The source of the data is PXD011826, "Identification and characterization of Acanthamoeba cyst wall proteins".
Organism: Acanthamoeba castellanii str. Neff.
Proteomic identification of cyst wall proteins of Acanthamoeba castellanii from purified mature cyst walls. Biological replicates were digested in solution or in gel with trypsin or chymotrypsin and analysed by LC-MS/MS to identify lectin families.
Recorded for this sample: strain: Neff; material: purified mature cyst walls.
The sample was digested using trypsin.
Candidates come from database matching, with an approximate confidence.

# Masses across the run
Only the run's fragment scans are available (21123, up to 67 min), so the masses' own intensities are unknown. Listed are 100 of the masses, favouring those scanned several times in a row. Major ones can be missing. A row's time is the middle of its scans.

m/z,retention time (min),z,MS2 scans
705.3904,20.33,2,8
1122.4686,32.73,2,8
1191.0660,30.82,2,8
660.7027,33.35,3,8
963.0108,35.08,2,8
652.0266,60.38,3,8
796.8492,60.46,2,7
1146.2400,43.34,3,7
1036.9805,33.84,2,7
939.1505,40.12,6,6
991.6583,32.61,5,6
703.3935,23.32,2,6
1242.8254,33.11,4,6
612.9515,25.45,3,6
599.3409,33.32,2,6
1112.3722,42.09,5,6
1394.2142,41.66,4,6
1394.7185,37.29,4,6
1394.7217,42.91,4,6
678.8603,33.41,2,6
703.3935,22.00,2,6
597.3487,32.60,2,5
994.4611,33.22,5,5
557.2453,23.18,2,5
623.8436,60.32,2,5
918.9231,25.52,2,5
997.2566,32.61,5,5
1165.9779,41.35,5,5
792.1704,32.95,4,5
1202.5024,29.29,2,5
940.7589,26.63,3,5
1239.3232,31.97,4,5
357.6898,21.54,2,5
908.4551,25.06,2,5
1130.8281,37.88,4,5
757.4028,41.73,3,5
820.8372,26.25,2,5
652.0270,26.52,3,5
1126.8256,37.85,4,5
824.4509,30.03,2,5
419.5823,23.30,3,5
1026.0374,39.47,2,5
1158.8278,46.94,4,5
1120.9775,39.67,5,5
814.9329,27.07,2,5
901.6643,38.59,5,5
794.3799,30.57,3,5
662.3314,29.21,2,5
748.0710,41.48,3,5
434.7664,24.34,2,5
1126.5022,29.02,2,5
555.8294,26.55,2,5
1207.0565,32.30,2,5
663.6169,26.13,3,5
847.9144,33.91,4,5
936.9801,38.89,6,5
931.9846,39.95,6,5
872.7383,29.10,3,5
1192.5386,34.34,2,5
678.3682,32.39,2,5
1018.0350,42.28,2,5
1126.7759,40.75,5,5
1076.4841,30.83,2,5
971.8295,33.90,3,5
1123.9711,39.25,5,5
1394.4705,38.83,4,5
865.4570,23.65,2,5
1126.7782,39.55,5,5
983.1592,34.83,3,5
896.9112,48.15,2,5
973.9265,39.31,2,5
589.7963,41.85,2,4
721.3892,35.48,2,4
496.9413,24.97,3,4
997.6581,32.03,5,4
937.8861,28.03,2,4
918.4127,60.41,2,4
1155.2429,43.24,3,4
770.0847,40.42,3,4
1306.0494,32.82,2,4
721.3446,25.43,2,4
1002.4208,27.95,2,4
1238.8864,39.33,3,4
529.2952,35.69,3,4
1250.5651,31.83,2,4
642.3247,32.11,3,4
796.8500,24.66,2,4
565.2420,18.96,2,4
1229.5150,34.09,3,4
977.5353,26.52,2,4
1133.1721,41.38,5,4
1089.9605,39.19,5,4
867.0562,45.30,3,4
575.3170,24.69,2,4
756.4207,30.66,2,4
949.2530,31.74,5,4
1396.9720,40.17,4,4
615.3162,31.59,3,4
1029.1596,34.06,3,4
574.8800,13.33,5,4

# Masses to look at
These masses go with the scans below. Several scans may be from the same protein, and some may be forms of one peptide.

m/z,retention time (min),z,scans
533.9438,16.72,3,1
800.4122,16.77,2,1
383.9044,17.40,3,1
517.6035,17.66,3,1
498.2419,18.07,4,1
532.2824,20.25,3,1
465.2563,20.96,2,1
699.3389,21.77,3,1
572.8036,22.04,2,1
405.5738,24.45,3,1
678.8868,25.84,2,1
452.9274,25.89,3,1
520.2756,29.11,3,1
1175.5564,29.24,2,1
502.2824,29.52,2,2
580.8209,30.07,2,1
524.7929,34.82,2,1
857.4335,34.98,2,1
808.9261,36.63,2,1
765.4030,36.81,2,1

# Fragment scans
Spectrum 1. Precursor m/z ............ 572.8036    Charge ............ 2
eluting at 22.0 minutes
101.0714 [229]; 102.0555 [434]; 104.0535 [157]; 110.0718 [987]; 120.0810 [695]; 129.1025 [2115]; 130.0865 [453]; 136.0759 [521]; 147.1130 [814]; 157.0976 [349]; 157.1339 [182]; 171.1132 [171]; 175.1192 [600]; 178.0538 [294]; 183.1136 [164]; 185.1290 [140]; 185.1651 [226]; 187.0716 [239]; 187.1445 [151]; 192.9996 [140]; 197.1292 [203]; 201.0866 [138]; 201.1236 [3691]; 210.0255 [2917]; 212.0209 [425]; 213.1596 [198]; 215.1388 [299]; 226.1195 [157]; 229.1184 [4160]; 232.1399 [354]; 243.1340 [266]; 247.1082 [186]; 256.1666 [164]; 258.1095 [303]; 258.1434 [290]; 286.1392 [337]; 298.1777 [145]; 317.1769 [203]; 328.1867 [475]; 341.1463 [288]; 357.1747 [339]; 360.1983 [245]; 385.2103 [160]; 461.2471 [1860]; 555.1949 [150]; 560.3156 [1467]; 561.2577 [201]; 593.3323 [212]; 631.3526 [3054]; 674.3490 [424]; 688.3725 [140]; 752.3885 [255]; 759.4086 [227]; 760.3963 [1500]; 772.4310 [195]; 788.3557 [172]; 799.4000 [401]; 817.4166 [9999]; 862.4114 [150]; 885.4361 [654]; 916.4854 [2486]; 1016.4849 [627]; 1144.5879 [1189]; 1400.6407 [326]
Marked peaks: {"175.12": "y1 +R", "232.14": "y2 +G", "360.20": "y3 +Q", "461.25": "y4 +T", "560.32": "y5 +V", "631.35": "y6 +A", "760.40": "y7 +E", "817.42": "y8 +G", "916.49": "y9 +V", "229.12": "b2 +DL", "328.19": "b3 +V", "385.21": "b4 +G", "799.40": "y8-18", "201.12": "a2", "129.10": "internal VG-28", "157.10": "internal VG", "171.11": "internal AV", "185.17": "internal LV-28", "187.07": "internal GE", "201.09": "internal EA", "213.16": "internal LV", "258.11": "internal GEA", "286.14": "internal VGE", "357.17": "internal VGEA", "101.07": "immonium Q", "102.06": "immonium E"}
Rank 1: DLVGEAVTQGR
Estimated confidence: high
Lower-ranked matches: none in contention

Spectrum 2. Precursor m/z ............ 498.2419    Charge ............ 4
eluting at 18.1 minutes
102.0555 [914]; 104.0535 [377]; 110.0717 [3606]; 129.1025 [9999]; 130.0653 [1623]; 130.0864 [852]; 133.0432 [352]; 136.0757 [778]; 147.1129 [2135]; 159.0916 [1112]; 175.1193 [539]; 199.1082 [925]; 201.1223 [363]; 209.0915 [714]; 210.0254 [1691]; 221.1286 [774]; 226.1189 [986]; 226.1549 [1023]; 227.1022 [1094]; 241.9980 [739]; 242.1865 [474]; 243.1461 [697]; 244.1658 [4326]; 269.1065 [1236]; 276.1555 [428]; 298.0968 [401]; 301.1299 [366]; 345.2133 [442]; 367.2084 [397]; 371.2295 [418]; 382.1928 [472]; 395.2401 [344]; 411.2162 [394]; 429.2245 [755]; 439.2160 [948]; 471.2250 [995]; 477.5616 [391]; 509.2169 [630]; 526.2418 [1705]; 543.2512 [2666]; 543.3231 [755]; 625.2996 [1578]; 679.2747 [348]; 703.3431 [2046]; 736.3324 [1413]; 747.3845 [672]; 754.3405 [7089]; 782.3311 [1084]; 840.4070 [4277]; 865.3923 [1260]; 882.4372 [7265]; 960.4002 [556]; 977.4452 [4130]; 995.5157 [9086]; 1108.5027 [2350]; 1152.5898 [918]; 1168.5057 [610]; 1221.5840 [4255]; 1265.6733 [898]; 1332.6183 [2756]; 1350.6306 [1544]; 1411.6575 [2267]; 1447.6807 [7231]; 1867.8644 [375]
Marked peaks: {"147.11": "y1 +K", "244.17": "y2 +P", "345.21": "y3 +T", "703.34": "y6 +C(+57.02)PT", "840.41": "y7 +H", "1108.50": "y9 +MH", "1221.58": "y10 +I", "1350.63": "y11 +E", "1447.68": "y12 +P", "243.15": "b2 +NK", "429.22": "b3 +W", "129.10": "y1-18", "130.09": "y1-17", "226.15": "y2-18", "1332.62": "y11-18", "226.12": "b2-17", "411.22": "b3-18", "526.24": "b4-17", "199.11": "internal PT", "209.09": "internal PE-18", "227.10": "internal PE", "269.11": "internal MH", "298.10": "internal HC(+57.02)", "301.13": "internal WN", "382.19": "internal IMH", "471.23": "internal PEIM", "102.06": "immonium E", "104.05": "immonium M", "110.07": "immonium H", "133.04": "immonium C(cam)", "159.09": "immonium W"}
Rank 1: NKWNPEIMHHC(+57.02)PTTPK
Estimated confidence: high
Lower-ranked matches: none in contention

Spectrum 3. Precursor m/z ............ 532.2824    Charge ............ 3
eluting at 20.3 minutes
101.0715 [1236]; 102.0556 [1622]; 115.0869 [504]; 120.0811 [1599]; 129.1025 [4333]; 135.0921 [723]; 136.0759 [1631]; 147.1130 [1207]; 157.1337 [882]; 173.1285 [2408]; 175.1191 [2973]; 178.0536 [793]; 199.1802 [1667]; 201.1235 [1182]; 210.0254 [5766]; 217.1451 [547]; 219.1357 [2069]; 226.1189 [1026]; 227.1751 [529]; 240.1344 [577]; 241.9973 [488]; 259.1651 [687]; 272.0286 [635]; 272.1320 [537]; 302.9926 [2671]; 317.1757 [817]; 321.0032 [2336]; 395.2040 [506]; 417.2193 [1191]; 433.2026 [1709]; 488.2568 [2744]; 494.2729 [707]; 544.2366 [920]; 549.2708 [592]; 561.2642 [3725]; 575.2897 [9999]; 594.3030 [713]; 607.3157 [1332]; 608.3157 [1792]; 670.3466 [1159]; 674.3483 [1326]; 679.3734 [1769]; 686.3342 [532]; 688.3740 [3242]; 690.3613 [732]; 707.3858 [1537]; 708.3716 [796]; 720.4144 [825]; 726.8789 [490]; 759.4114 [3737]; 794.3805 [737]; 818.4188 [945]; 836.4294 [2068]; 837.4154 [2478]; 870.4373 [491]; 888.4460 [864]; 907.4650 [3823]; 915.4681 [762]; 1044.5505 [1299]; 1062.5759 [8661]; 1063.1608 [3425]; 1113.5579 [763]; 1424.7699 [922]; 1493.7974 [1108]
Marked peaks: {"175.12": "y1 +R", "417.22": "y3 +QN", "488.26": "y4 +A", "575.29": "y5 +S", "688.37": "y6 +L", "759.41": "y7 +A", "888.45": "y8 +E", "201.12": "b2 +LS", "395.20": "b4 +GH", "494.27": "b5 +V", "608.32": "b6 +N", "707.39": "b7 +V", "836.43": "b8 +E", "907.47": "b9 +A", "272.13": "y2-17", "870.44": "y8-18", "240.13": "b3-18", "690.36": "b7-17", "818.42": "b8-18", "173.13": "a2", "101.07": "immonium Q", "102.06": "immonium E"}
Rank 1: LSGHVNVEALSAQNR
Estimated confidence: high
Lower-ranked matches: none in contention

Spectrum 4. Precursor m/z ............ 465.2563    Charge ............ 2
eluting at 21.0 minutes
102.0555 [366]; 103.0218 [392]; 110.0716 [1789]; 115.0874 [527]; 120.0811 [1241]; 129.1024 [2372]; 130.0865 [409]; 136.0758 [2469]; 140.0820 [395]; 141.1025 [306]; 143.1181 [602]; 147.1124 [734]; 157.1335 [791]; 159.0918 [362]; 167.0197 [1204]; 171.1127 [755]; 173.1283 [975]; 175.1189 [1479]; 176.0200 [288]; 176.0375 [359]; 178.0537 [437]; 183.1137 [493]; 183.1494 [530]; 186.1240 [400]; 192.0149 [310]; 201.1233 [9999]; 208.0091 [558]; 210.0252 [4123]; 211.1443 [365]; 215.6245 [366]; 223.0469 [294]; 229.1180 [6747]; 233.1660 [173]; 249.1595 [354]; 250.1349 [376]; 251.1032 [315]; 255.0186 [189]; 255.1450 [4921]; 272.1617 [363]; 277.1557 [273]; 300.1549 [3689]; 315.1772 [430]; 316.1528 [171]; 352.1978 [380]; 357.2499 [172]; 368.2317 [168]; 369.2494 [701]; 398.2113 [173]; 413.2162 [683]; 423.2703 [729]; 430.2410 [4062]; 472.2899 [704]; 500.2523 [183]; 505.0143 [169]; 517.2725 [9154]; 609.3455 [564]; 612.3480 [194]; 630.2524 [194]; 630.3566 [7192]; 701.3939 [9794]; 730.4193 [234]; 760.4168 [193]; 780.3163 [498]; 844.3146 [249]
Marked peaks: {"175.12": "y1 +R", "430.24": "y4 +PTG", "215.62": "y4(2+)", "517.27": "y5 +S", "630.36": "y6 +L", "701.39": "y7 +A", "229.12": "b2 +DL", "300.15": "b3 +A", "315.18": "y3-18", "413.22": "y4-17", "250.13": "y5-18(2+)", "612.35": "y6-18", "201.12": "a2", "272.16": "a3"}
Rank 1: DLALSPTGR
Estimated confidence: high
Lower-ranked matches: none in contention

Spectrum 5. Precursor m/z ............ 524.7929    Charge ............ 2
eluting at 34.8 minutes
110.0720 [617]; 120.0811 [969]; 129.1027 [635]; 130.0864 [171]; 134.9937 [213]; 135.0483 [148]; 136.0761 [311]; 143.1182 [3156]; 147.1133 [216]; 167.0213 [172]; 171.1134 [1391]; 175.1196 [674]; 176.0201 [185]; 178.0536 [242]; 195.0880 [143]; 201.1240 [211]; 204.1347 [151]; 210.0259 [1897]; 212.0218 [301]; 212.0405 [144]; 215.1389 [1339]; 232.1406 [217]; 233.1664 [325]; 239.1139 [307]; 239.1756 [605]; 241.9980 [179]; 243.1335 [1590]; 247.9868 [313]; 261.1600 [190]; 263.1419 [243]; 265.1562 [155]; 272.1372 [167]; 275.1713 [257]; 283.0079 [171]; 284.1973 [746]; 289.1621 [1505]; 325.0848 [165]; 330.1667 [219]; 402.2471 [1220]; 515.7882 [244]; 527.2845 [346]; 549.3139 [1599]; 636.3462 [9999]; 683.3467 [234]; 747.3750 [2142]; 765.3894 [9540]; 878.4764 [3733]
Marked peaks: {"175.12": "y1 +R", "232.14": "y2 +G", "289.16": "y3 +G", "402.25": "y4 +L", "549.31": "y5 +F", "636.35": "y6 +S", "765.39": "y7 +E", "878.48": "y8 +L", "171.11": "b2 +GL", "284.20": "b3 +L", "272.14": "y3-17", "747.38": "y7-18", "143.12": "a2", "515.79": "p-18(2+)", "215.14": "internal LE-28", "233.17": "internal FL-28", "243.13": "internal LE", "261.16": "internal FL", "330.17": "internal LES", "120.08": "immonium F"}
Rank 1: GLLESFLGGR
Estimated confidence: high
Lower-ranked matches: none in contention

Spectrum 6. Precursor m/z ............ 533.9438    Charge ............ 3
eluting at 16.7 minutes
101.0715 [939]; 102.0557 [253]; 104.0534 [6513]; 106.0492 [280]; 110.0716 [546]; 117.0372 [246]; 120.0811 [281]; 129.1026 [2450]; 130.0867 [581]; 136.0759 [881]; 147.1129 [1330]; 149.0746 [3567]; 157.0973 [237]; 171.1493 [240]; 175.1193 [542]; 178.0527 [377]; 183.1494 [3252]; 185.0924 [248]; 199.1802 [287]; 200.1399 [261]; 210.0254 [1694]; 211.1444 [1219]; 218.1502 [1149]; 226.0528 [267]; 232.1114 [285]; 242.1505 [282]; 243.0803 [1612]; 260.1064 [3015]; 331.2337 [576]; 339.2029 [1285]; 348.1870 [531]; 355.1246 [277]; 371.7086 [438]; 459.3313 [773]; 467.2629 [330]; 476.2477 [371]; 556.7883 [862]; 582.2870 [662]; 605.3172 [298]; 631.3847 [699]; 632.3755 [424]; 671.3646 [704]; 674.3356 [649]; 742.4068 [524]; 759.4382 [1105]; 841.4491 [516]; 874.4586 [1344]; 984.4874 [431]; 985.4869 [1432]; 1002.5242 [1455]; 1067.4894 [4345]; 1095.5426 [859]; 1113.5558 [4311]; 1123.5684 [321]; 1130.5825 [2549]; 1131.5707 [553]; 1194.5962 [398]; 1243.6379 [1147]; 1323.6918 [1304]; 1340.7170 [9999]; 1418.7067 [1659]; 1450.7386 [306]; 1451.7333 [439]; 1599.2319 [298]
Marked peaks: {"147.11": "y1 +K", "218.15": "y2 +A", "331.23": "y3 +L", "459.33": "y4 +K", "631.38": "y6 +GD", "759.44": "y7 +Q", "874.46": "y8 +D", "1002.52": "y9 +Q", "1130.58": "y10 +Q", "1340.72": "y12 +PI", "260.11": "b2 +MQ", "129.10": "y1-18", "130.09": "y1-17", "200.14": "y2-18", "742.41": "y7-17", "371.71": "y7-17(2+)", "985.49": "y9-17", "1113.56": "y10-17", "556.79": "y10-18(2+)", "1323.69": "y12-17", "243.08": "b2-17", "232.11": "a2", "183.15": "internal PI-28", "211.14": "internal PI", "242.15": "internal IQ", "339.20": "internal QPI", "467.26": "internal QPIQ", "582.29": "internal PIQQD", "101.07": "immonium Q", "104.05": "immonium M"}
Rank 1: MQPIQQDQGDKLAK
Estimated confidence: high
Lower-ranked matches: none in contention

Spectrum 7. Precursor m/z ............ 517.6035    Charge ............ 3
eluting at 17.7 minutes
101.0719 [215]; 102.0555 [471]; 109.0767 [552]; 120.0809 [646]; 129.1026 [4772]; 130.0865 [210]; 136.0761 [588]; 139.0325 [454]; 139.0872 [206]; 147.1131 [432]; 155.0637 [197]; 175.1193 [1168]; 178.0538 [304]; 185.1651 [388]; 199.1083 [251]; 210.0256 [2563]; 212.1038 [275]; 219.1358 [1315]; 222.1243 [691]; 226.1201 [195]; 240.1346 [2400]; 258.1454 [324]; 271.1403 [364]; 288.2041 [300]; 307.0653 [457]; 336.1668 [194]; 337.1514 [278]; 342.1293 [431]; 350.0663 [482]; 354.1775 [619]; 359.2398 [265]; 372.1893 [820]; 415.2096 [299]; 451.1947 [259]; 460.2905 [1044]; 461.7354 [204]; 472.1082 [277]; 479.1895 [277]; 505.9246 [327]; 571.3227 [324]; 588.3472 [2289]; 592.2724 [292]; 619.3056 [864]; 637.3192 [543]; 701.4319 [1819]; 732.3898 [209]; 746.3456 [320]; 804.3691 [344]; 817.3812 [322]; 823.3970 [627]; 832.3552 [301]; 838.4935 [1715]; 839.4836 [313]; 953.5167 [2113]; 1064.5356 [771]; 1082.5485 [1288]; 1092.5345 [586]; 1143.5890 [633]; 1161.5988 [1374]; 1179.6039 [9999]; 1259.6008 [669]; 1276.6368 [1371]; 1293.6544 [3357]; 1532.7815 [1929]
Marked peaks: {"175.12": "y1 +R", "288.20": "y2 +L", "359.24": "y3 +A", "460.29": "y4 +T", "588.35": "y5 +Q", "701.43": "y6 +L", "838.49": "y7 +H", "953.52": "y8 +D", "1082.55": "y9 +E", "1179.60": "y10 +P", "1293.65": "y11 +N", "258.15": "b2 +EK", "372.19": "b3 +N", "571.32": "y5-17", "1064.54": "y9-18", "1161.60": "y10-18", "1276.64": "y11-17", "240.13": "b2-18", "354.18": "b3-18", "226.12": "b4-18(2+)", "832.36": "b7-18", "102.06": "a1", "212.10": "internal NP", "342.13": "internal PED", "479.19": "internal PEDH", "592.27": "internal PEDHL", "101.07": "immonium Q"}
Rank 1: EKNPEDHLQTALR
Estimated confidence: high
Lower-ranked matches: none in contention

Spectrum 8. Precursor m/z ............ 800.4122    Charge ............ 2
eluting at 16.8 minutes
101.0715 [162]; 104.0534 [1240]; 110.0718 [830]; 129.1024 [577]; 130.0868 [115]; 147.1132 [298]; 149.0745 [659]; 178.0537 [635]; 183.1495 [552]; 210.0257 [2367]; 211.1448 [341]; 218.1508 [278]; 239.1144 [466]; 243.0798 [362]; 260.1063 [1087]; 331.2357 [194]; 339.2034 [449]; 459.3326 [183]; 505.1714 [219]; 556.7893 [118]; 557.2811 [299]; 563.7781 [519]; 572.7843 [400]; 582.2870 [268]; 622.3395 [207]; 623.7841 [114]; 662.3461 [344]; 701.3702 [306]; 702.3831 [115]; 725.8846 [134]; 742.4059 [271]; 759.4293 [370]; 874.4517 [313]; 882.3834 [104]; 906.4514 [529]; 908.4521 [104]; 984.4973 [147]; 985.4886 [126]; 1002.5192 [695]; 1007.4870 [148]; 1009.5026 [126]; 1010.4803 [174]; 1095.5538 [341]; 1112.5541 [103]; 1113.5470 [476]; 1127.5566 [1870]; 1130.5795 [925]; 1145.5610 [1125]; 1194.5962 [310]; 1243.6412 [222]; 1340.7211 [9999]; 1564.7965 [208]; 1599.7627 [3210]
Same neutral mass as scan 6, at another charge and at about the same time. Shared peaks include that scan's y2, y3, y4, y7, y8, y9, y10 and y12.
Marked peaks: {"147.11": "y1 +K", "218.15": "y2 +A", "331.24": "y3 +L", "459.33": "y4 +K", "759.43": "y7 +QGD", "874.45": "y8 +D", "1002.52": "y9 +Q", "1130.58": "y10 +Q", "1243.64": "y11 +I", "622.34": "y11(2+)", "1340.72": "y12 +P", "260.11": "b2 +MQ", "129.10": "y1-18", "130.09": "y1-17", "742.41": "y7-17", "984.50": "y9-18", "985.49": "y9-17", "1112.55": "y10-18", "1113.55": "y10-17", "556.79": "y10-18(2+)", "557.28": "y10-17(2+)", "662.35": "y12-17(2+)", "725.88": "y13-18(2+)", "243.08": "b2-17", "183.15": "internal PI-28", "211.14": "internal PI", "339.20": "internal QPI", "582.29": "internal PIQQD", "101.07": "immonium Q", "104.05": "immonium M"}
Rank 1: MQPIQQDQGDKLAK
Estimated confidence: high
Lower-ranked matches: none in contention

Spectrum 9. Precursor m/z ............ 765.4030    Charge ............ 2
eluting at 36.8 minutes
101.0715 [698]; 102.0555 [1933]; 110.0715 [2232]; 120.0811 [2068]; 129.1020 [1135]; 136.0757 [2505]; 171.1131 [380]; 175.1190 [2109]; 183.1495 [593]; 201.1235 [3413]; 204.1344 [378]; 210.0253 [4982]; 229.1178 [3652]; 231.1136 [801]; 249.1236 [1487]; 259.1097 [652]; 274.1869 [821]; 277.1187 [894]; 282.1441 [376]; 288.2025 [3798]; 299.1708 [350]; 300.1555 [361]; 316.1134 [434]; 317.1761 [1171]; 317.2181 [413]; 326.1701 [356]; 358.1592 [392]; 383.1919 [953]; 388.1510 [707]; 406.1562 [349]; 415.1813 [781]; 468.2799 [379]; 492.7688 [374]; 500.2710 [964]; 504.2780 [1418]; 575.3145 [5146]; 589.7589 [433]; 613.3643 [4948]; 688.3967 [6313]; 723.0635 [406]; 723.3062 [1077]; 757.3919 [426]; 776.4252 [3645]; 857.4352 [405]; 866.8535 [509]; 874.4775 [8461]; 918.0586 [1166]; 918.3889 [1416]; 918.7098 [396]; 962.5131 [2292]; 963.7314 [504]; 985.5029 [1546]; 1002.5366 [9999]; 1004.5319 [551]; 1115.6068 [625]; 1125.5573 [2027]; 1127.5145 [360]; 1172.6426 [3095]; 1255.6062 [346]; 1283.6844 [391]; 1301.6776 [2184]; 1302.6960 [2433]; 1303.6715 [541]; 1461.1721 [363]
Marked peaks: {"175.12": "y1 +R", "288.20": "y2 +L", "504.28": "y4 +SE", "575.31": "y5 +A", "688.40": "y6 +L", "874.48": "y7 +W", "1002.54": "y8 +Q", "1115.61": "y9 +L", "1172.64": "y10 +G", "1301.68": "y11 +E", "229.12": "b2 +VE", "358.16": "b3 +E", "415.18": "b4 +G", "985.50": "y8-17", "492.77": "y8-18(2+)", "1283.68": "y11-18", "201.12": "a2", "171.11": "internal GL", "282.14": "internal EGL-18", "299.17": "internal GLQ", "300.16": "internal EGL", "316.11": "internal EEG", "101.07": "immonium Q", "102.06": "immonium E"}
Rank 1: VEEGLQWLASELR
Estimated confidence: high
Lower-ranked matches: none in contention

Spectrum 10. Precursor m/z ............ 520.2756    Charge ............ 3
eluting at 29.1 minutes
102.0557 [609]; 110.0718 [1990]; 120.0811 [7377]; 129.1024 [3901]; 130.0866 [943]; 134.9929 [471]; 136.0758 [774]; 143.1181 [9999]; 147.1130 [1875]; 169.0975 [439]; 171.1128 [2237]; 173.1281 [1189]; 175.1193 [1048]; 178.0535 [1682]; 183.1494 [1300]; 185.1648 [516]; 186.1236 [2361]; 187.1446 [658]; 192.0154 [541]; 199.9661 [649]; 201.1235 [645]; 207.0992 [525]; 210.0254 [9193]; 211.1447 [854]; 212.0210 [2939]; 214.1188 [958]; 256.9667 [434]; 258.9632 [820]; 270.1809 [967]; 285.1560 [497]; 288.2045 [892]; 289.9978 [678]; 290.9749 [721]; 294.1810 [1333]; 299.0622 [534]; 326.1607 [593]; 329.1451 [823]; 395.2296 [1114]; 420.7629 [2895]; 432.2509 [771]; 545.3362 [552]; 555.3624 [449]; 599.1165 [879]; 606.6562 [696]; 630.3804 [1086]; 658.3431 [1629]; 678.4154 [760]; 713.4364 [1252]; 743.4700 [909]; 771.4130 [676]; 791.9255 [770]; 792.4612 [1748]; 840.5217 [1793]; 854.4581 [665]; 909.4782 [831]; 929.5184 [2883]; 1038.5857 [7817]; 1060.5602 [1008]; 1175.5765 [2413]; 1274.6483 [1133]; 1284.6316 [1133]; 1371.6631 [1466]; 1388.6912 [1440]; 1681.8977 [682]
Marked peaks: {"147.11": "y1 +K", "294.18": "y2 +F", "395.23": "y3 +T", "678.42": "y6 +ALV", "792.46": "y7 +N", "929.52": "y8 +H", "1060.56": "y9 +M", "1175.58": "y10 +D", "1274.65": "y11 +V", "1388.69": "y12 +N", "171.11": "b2 +GI", "285.16": "b3 +N", "129.10": "y1-18", "130.09": "y1-17", "1371.66": "y12-17", "143.12": "a2", "329.15": "internal NVD", "110.07": "immonium H", "120.08": "immonium F"}
Rank 1: GINVDMHNALVTFK
Estimated confidence: high
Lower-ranked matches: none in contention

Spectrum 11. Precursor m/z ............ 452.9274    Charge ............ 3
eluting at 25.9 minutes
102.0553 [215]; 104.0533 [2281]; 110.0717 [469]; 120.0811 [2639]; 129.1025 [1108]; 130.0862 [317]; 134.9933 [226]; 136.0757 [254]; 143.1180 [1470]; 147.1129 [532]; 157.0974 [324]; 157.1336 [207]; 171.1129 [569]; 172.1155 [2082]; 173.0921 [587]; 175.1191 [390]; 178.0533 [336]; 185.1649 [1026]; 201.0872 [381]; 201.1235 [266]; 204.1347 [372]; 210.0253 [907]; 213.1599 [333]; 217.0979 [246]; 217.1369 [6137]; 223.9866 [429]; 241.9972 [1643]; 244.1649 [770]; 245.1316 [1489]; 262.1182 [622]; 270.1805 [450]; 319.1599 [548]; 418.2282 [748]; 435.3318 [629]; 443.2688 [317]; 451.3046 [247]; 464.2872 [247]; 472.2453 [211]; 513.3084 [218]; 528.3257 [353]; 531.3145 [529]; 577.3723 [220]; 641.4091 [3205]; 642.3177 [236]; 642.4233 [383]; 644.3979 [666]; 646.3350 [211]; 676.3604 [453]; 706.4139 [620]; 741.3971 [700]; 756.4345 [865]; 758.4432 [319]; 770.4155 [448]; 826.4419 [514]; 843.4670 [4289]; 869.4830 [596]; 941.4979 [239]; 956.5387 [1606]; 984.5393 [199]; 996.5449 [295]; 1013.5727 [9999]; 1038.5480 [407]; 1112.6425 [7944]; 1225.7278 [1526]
Marked peaks: {"147.11": "y1 +K", "244.16": "y2 +P", "528.33": "y4 +RQ", "641.41": "y5 +L", "756.43": "y6 +D", "843.47": "y7 +S", "1013.57": "y9 +GL", "1112.64": "y10 +V", "1225.73": "y11 +L", "245.13": "b2 +ML", "129.10": "y1-18", "130.09": "y1-17", "826.44": "y7-17", "996.54": "y9-17", "217.14": "a2", "143.12": "internal GL-28", "157.10": "internal VG", "171.11": "internal GL", "185.16": "internal LV-28", "201.12": "internal LS", "213.16": "internal LV", "270.18": "internal LVG", "104.05": "immonium M"}
Rank 1: MLVGLSDLRQPK
Estimated confidence: high
Lower-ranked matches: none in contention

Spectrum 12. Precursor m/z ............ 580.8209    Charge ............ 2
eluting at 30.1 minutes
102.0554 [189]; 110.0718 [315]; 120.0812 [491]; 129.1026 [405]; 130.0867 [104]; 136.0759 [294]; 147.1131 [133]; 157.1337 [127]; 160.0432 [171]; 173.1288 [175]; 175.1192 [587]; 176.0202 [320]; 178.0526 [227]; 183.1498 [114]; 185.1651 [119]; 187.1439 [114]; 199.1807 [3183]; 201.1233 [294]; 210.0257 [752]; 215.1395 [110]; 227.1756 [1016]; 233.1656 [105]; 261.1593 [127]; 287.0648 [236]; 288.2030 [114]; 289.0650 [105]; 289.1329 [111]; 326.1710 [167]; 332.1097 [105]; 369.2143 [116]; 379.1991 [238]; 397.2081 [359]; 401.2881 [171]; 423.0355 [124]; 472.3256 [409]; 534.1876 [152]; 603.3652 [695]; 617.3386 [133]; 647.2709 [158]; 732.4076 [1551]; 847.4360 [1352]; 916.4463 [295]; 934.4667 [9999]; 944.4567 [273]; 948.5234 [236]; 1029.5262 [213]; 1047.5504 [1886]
Marked peaks: {"175.12": "y1 +R", "288.20": "y2 +L", "401.29": "y3 +L", "472.33": "y4 +A", "603.37": "y5 +M", "732.41": "y6 +E", "847.44": "y7 +D", "934.47": "y8 +S", "1047.55": "y9 +L", "227.18": "b2 +IL", "199.18": "a2", "173.13": "internal LS-28", "201.12": "internal LS", "332.11": "internal SDE", "102.06": "immonium E"}
Rank 1: ILSDEMALLR
Estimated confidence: high
Lower-ranked matches: none in contention

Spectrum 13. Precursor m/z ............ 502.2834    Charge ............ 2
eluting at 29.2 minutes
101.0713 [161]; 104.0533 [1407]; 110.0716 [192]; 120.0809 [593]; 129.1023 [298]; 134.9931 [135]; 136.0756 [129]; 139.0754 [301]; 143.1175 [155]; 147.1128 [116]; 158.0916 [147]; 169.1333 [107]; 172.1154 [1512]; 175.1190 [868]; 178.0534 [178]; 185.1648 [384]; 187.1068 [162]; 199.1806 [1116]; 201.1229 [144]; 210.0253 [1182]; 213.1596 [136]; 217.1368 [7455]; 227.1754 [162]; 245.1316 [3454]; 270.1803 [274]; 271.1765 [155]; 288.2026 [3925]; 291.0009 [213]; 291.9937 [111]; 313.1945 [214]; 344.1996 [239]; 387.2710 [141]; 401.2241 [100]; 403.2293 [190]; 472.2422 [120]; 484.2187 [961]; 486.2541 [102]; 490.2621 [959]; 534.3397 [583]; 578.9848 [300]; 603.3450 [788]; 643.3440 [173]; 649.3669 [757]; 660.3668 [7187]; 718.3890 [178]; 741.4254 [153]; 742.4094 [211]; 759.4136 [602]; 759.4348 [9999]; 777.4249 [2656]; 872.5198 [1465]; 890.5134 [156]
Relative to scan 11, this peptide measures about 353.21 Da lighter. Shared peaks include that scan's b2. Shifted by that mass: scan 11's y4 to 175.12 (y1 here), y5 to 288.20 (y2 here), y6 to 403.23 (y3 here), y7 to 490.26 (y4 here), y9 to 660.37 (y6 here).
Marked peaks: {"175.12": "y1 +R", "288.20": "y2 +L", "403.23": "y3 +D", "490.26": "y4 +S", "603.35": "y5 +L", "660.37": "y6 +G", "759.43": "y7 +V", "872.52": "y8 +L", "245.13": "b2 +ML", "344.20": "b3 +V", "401.22": "b4 +G", "158.09": "y1-17", "271.18": "y2-17", "643.34": "y6-17", "741.43": "y7-18", "742.41": "y7-17", "217.14": "a2", "185.16": "internal LV-28", "201.12": "internal LS", "213.16": "internal LV", "270.18": "internal LVG", "104.05": "immonium M"}
Rank 1: MLVGLSDLR
Estimated confidence: high
Lower-ranked matches: none in contention

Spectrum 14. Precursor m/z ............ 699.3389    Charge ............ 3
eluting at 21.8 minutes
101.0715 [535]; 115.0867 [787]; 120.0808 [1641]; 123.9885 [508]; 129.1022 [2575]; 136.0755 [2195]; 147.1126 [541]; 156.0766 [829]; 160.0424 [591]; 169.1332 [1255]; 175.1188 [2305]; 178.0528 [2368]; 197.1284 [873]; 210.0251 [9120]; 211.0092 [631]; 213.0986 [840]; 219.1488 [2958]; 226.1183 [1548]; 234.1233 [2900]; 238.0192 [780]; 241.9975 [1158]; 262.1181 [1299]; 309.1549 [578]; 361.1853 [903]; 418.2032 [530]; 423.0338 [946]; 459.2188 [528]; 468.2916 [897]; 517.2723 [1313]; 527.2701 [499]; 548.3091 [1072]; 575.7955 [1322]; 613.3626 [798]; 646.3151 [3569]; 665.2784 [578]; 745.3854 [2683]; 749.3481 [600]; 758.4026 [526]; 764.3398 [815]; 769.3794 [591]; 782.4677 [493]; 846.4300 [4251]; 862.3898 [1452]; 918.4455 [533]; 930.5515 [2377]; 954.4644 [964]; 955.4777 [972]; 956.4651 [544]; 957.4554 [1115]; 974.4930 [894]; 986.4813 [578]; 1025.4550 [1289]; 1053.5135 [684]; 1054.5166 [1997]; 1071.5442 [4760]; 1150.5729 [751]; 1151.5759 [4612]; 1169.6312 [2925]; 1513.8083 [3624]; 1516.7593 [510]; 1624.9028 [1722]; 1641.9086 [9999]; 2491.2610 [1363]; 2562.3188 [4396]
Marked peaks: {"175.12": "y1 +R", "418.20": "y3 +QD", "517.27": "y4 +V", "646.32": "y5 +E", "745.39": "y6 +V", "846.43": "y7 +T", "974.49": "y8 +Q", "1071.54": "y9 +P", "262.12": "b2 +NF", "361.19": "b3 +V", "862.39": "b7", "1025.46": "b8 +Y", "957.46": "y8-17", "1054.52": "y9-17", "527.27": "y9-18(2+)", "234.12": "a2", "101.07": "immonium Q", "120.08": "immonium F", "136.08": "immonium Y"}
Rank 1: NFVDKEEYPQTVEVQDR
Estimated confidence: high
Lower-ranked matches: none in contention

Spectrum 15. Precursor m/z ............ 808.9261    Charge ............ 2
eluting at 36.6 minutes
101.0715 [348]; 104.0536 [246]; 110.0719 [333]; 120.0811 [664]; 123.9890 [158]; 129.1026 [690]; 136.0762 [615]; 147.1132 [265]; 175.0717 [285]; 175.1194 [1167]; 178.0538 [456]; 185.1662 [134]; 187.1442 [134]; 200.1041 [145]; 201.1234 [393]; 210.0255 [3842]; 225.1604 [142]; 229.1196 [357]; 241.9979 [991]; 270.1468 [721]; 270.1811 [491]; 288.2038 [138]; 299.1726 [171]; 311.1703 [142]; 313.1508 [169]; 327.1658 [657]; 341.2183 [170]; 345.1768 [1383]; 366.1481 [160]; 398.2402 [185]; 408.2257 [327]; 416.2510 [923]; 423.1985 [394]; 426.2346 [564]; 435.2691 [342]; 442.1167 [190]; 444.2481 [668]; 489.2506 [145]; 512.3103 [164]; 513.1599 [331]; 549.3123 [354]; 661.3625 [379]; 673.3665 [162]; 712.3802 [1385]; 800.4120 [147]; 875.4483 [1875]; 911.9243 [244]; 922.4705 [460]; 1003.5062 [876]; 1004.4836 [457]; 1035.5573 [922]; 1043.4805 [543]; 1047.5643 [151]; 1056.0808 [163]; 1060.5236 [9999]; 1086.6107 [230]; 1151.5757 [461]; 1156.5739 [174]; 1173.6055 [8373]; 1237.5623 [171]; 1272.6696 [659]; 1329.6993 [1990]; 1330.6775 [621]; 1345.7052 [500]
Marked peaks: {"175.12": "y1 +R", "288.20": "y2 +L", "435.27": "y3 +F", "549.31": "y4 +N", "712.38": "y5 +Y", "875.45": "y6 +Y", "1003.51": "y7 +Q", "1060.52": "y8 +G", "1173.61": "y9 +L", "1272.67": "y10 +V", "1329.70": "y11 +G", "175.07": "b2 +SS", "345.18": "b4 +LG", "444.25": "b5 +V", "1156.57": "y9-17", "270.15": "b3-18", "327.17": "b4-18", "426.23": "b5-18", "416.25": "a5", "800.41": "p-17(2+)", "201.12": "internal SL", "270.18": "internal LGV", "299.17": "internal LGQ", "398.24": "internal VLGQ", "101.07": "immonium Q", "120.08": "immonium F", "136.08": "immonium Y"}
Rank 1: SSLGVLGQYYNFLR
Estimated confidence: high
Lower-ranked matches: none in contention

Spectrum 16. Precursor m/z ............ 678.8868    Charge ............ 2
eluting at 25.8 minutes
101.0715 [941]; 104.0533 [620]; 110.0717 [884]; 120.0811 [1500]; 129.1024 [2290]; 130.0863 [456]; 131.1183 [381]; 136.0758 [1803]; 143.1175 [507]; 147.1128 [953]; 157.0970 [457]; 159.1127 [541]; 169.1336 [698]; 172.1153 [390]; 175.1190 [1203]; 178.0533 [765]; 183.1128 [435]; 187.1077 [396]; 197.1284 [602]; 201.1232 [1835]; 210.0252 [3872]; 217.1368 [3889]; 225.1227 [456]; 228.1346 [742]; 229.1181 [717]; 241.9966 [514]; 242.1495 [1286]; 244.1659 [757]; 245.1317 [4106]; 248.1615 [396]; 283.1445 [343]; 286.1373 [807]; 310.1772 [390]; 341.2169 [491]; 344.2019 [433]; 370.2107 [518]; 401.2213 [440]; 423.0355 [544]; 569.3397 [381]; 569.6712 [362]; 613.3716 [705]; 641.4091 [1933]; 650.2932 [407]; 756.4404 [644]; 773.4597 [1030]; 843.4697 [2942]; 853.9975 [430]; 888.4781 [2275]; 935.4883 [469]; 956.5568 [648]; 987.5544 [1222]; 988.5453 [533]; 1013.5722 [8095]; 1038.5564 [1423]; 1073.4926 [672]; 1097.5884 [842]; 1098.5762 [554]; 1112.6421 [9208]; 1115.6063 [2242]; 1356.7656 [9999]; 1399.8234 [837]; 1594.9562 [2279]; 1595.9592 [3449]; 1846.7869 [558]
The same neutral mass as scan 11, in a different charge state and at about the same time. The peaks in common include that scan's b2, y1, y2, y5, y6, y7, y9 and y10.
Marked peaks: {"147.11": "y1 +K", "244.17": "y2 +P", "641.41": "y5 +LRQ", "756.44": "y6 +D", "843.47": "y7 +S", "956.56": "y8 +L", "1013.57": "y9 +G", "1112.64": "y10 +V", "613.37": "y11(2+) +L", "245.13": "b2 +ML", "344.20": "b3 +V", "401.22": "b4 +G", "129.10": "y1-18", "130.09": "y1-17", "370.21": "y6-17(2+)", "217.14": "a2", "1356.77": "p", "101.07": "immonium Q", "104.05": "immonium M"}
Rank 1: MLVGLSDLRQPK
Estimated confidence: high
Lower-ranked matches: none in contention

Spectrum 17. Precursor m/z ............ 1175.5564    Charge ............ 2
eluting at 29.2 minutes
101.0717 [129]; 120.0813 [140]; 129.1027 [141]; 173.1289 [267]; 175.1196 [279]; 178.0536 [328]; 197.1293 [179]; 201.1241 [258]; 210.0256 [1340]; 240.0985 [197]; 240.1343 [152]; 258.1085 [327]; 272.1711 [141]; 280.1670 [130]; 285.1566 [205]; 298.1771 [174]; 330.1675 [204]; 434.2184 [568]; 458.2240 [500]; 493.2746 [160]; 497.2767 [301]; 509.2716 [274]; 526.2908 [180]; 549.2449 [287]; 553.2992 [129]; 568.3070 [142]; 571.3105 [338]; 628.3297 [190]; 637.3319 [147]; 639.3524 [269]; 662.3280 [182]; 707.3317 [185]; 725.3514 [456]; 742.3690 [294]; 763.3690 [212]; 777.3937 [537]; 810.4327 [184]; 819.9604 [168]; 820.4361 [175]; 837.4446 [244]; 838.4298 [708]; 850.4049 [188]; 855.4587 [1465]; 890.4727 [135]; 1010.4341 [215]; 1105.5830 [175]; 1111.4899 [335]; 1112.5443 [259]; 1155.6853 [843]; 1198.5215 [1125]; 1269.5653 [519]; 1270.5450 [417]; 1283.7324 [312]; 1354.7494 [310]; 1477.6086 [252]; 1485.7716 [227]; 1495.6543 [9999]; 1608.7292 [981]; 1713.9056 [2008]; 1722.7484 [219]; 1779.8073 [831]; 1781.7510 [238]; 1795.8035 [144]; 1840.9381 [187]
Marked peaks: {"175.12": "y1 +R", "434.22": "y3 +C(+57.02)V", "549.24": "y4 +D", "662.33": "y5 +L", "763.37": "y6 +T", "1495.65": "y13", "1608.73": "y14 +L", "1722.75": "y15 +N", "1779.81": "y16 +G", "201.12": "b2 +SL", "330.17": "b3 +E", "458.22": "b4 +Q", "571.31": "b5 +L", "628.33": "b6 +G", "742.37": "b7 +N", "855.46": "b8 +L", "553.30": "b5-18", "725.35": "b7-17", "837.44": "b8-18", "838.43": "b8-17", "173.13": "a2", "240.10": "internal EQ-18", "258.11": "internal EQ", "285.16": "internal LGN", "101.07": "immonium Q"}
Rank 1: SLEQLGNLPDASTC(+57.02)TTLDC(+57.02)VR
Estimated confidence: high
Lower-ranked matches: none in contention

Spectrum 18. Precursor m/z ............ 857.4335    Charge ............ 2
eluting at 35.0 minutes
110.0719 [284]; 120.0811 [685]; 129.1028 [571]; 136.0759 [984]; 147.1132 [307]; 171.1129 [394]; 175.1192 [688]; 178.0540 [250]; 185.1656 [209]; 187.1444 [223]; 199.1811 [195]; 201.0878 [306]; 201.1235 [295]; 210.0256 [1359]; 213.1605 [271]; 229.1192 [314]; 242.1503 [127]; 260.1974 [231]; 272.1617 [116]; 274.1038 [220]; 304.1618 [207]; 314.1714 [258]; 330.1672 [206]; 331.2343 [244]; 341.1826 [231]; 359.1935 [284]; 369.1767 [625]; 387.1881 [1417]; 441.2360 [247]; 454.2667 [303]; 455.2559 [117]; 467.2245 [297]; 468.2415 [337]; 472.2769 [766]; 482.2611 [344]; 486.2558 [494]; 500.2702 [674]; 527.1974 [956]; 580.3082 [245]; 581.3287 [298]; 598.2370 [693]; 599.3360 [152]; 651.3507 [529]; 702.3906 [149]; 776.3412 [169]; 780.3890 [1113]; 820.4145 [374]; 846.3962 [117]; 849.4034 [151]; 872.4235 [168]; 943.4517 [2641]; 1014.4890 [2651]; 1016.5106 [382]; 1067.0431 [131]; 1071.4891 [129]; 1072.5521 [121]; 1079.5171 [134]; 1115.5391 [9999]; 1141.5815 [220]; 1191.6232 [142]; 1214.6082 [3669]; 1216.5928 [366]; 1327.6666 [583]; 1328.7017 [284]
Marked peaks: nothing assigned
Rank 1: not identified

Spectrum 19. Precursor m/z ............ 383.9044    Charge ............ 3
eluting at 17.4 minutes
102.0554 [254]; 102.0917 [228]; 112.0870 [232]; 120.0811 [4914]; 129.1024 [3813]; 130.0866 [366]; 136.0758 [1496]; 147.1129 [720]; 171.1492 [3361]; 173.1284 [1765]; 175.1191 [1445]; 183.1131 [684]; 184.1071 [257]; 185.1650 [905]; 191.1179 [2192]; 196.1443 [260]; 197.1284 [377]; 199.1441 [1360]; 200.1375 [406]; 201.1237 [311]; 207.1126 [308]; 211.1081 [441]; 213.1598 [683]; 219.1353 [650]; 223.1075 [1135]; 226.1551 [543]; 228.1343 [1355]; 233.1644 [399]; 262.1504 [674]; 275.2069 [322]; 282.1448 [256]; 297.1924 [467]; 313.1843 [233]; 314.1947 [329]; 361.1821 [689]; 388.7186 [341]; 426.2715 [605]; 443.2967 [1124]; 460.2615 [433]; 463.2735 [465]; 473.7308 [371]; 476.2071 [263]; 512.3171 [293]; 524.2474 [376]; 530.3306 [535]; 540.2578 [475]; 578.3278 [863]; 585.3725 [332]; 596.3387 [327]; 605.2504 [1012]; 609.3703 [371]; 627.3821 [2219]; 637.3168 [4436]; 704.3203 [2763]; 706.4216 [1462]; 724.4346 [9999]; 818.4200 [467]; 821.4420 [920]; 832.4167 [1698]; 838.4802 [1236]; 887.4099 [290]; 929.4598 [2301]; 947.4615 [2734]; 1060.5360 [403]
Marked peaks: {"147.11": "y1 +K", "275.21": "y2 +K", "443.30": "y4 +PA", "530.33": "y5 +S", "627.38": "y6 +P", "314.19": "y6(2+)", "724.43": "y7 +P", "838.48": "y8 +N", "199.14": "b2 +VV", "426.27": "b4 +LN", "129.10": "y1-18", "130.09": "y1-17", "512.32": "y5-18", "609.37": "y6-18", "706.42": "y7-18", "171.15": "a2", "282.14": "internal PPS", "297.19": "internal PAK", "578.33": "internal PPSPAK"}
Rank 1: VVLNPPSPAKK
Estimated confidence: high
Lower-ranked matches: none in contention

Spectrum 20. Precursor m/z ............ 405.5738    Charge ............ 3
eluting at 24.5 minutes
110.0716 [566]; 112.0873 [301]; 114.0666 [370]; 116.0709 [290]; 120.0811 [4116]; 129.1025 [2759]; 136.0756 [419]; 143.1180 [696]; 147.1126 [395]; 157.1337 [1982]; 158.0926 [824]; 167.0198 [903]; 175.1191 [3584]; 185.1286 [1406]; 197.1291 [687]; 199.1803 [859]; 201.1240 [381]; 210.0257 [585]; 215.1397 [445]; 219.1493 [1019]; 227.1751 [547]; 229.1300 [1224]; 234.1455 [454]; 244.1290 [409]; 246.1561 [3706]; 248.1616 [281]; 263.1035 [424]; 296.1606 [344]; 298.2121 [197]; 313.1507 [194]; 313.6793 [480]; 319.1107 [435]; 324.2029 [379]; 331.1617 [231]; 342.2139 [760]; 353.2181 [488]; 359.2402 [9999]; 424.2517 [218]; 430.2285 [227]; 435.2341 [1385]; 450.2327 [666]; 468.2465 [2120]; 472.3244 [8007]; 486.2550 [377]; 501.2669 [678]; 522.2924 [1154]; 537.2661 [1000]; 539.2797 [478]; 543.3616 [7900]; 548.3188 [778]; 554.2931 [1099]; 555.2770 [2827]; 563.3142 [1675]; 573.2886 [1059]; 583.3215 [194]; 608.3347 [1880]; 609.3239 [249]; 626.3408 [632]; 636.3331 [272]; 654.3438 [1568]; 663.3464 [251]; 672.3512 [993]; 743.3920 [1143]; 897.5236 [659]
Marked peaks: {"175.12": "y1 +R", "246.16": "y2 +A", "359.24": "y3 +L", "472.32": "y4 +L", "543.36": "y5 +A", "486.26": "b4", "573.29": "b5 +S", "672.35": "b6 +V", "743.39": "b7 +A", "158.09": "y1-17", "229.13": "y2-17", "342.21": "y3-17", "353.22": "b3-18", "468.25": "b4-18", "555.28": "b5-18", "654.34": "b6-18", "215.14": "a2", "157.13": "internal AL-28", "185.13": "internal AL", "199.18": "internal LL-28", "227.18": "internal LL", "244.13": "internal KD", "298.21": "internal ALL", "313.15": "internal KDS-18", "331.16": "internal KDS", "430.23": "internal KDSV", "112.09": "immonium R-17"}
Rank 1: ELKDSVALLAR
Estimated confidence: high
Lower-ranked matches: none in contention

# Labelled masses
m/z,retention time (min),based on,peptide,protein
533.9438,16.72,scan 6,MQPIQQDQGDKLAK,"Rho family, small GTP binding protein Rac3, putative (L8GXI3)"
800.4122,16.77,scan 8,MQPIQQDQGDKLAK,"Rho family, small GTP binding protein Rac3, putative (L8GXI3)"
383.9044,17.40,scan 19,VVLNPPSPAKK,"Rho family, small GTP binding protein Rac3, putative (L8GXI3)"
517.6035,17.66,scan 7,EKNPEDHLQTALR,GAR domain-containing protein (L8HCF8)
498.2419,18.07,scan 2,NKWNPEIMHHC(+57.02)PTTPK,"Rho family, small GTP binding protein Rac3, putative (L8GXI3)"
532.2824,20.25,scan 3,LSGHVNVEALSAQNR,Glutamate decarboxylase (L8HAF5)
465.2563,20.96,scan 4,DLALSPTGR,GAR domain-containing protein (L8HCF8)
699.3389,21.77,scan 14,NFVDKEEYPQTVEVQDR,Glutamate decarboxylase (L8HAF5)
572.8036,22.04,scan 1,DLVGEAVTQGR,GAR domain-containing protein (L8HCF8)
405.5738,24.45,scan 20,ELKDSVALLAR,GAR domain-containing protein (L8HCF8)
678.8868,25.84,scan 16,MLVGLSDLRQPK,GAR domain-containing protein (L8HCF8)
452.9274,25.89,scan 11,MLVGLSDLRQPK,GAR domain-containing protein (L8HCF8)
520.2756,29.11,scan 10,GINVDMHNALVTFK,GAR domain-containing protein (L8HCF8)
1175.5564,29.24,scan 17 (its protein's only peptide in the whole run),SLEQLGNLPDASTC(+57.02)TTLDC(+57.02)VR,"Chorismate mutase, putative (L8HDT6) (rests on one peptide)"
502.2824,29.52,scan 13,MLVGLSDLR,GAR domain-containing protein (L8HCF8)
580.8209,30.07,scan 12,ILSDEMALLR,GAR domain-containing protein (L8HCF8)
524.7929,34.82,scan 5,GLLESFLGGR,GAR domain-containing protein (L8HCF8)
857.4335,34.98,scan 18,unknown,-
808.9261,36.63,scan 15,SSLGVLGQYYNFLR,Glutamate decarboxylase (L8HAF5)
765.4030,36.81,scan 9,VEEGLQWLASELR,GAR domain-containing protein (L8HCF8)

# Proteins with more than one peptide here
- Scans 1, 4, 5, 7, 9, 10, 11, 12, 13, 16 and 20: 10 peptides of GAR domain-containing protein (ACA1_158000, L8HCF8). These scans cover residues 568-580, 612-624, 666-676, 860-869, 903-912, 1005-1024, 1088-1099 and 1113-1126 of its 1304 residues.
- Scans 2, 6, 8 and 19: 3 peptides of Rho family, small GTP binding protein Rac3, putative (ACA1_064820, L8GXI3). These scans cover residues 97-112, 136-149 and 177-187 of its 196 residues.
- Scans 3, 14 and 15: 3 peptides of Glutamate decarboxylase (ACA1_321970, L8HAF5). These scans cover residues 4-18, 103-119 and 340-353 of its 519 residues.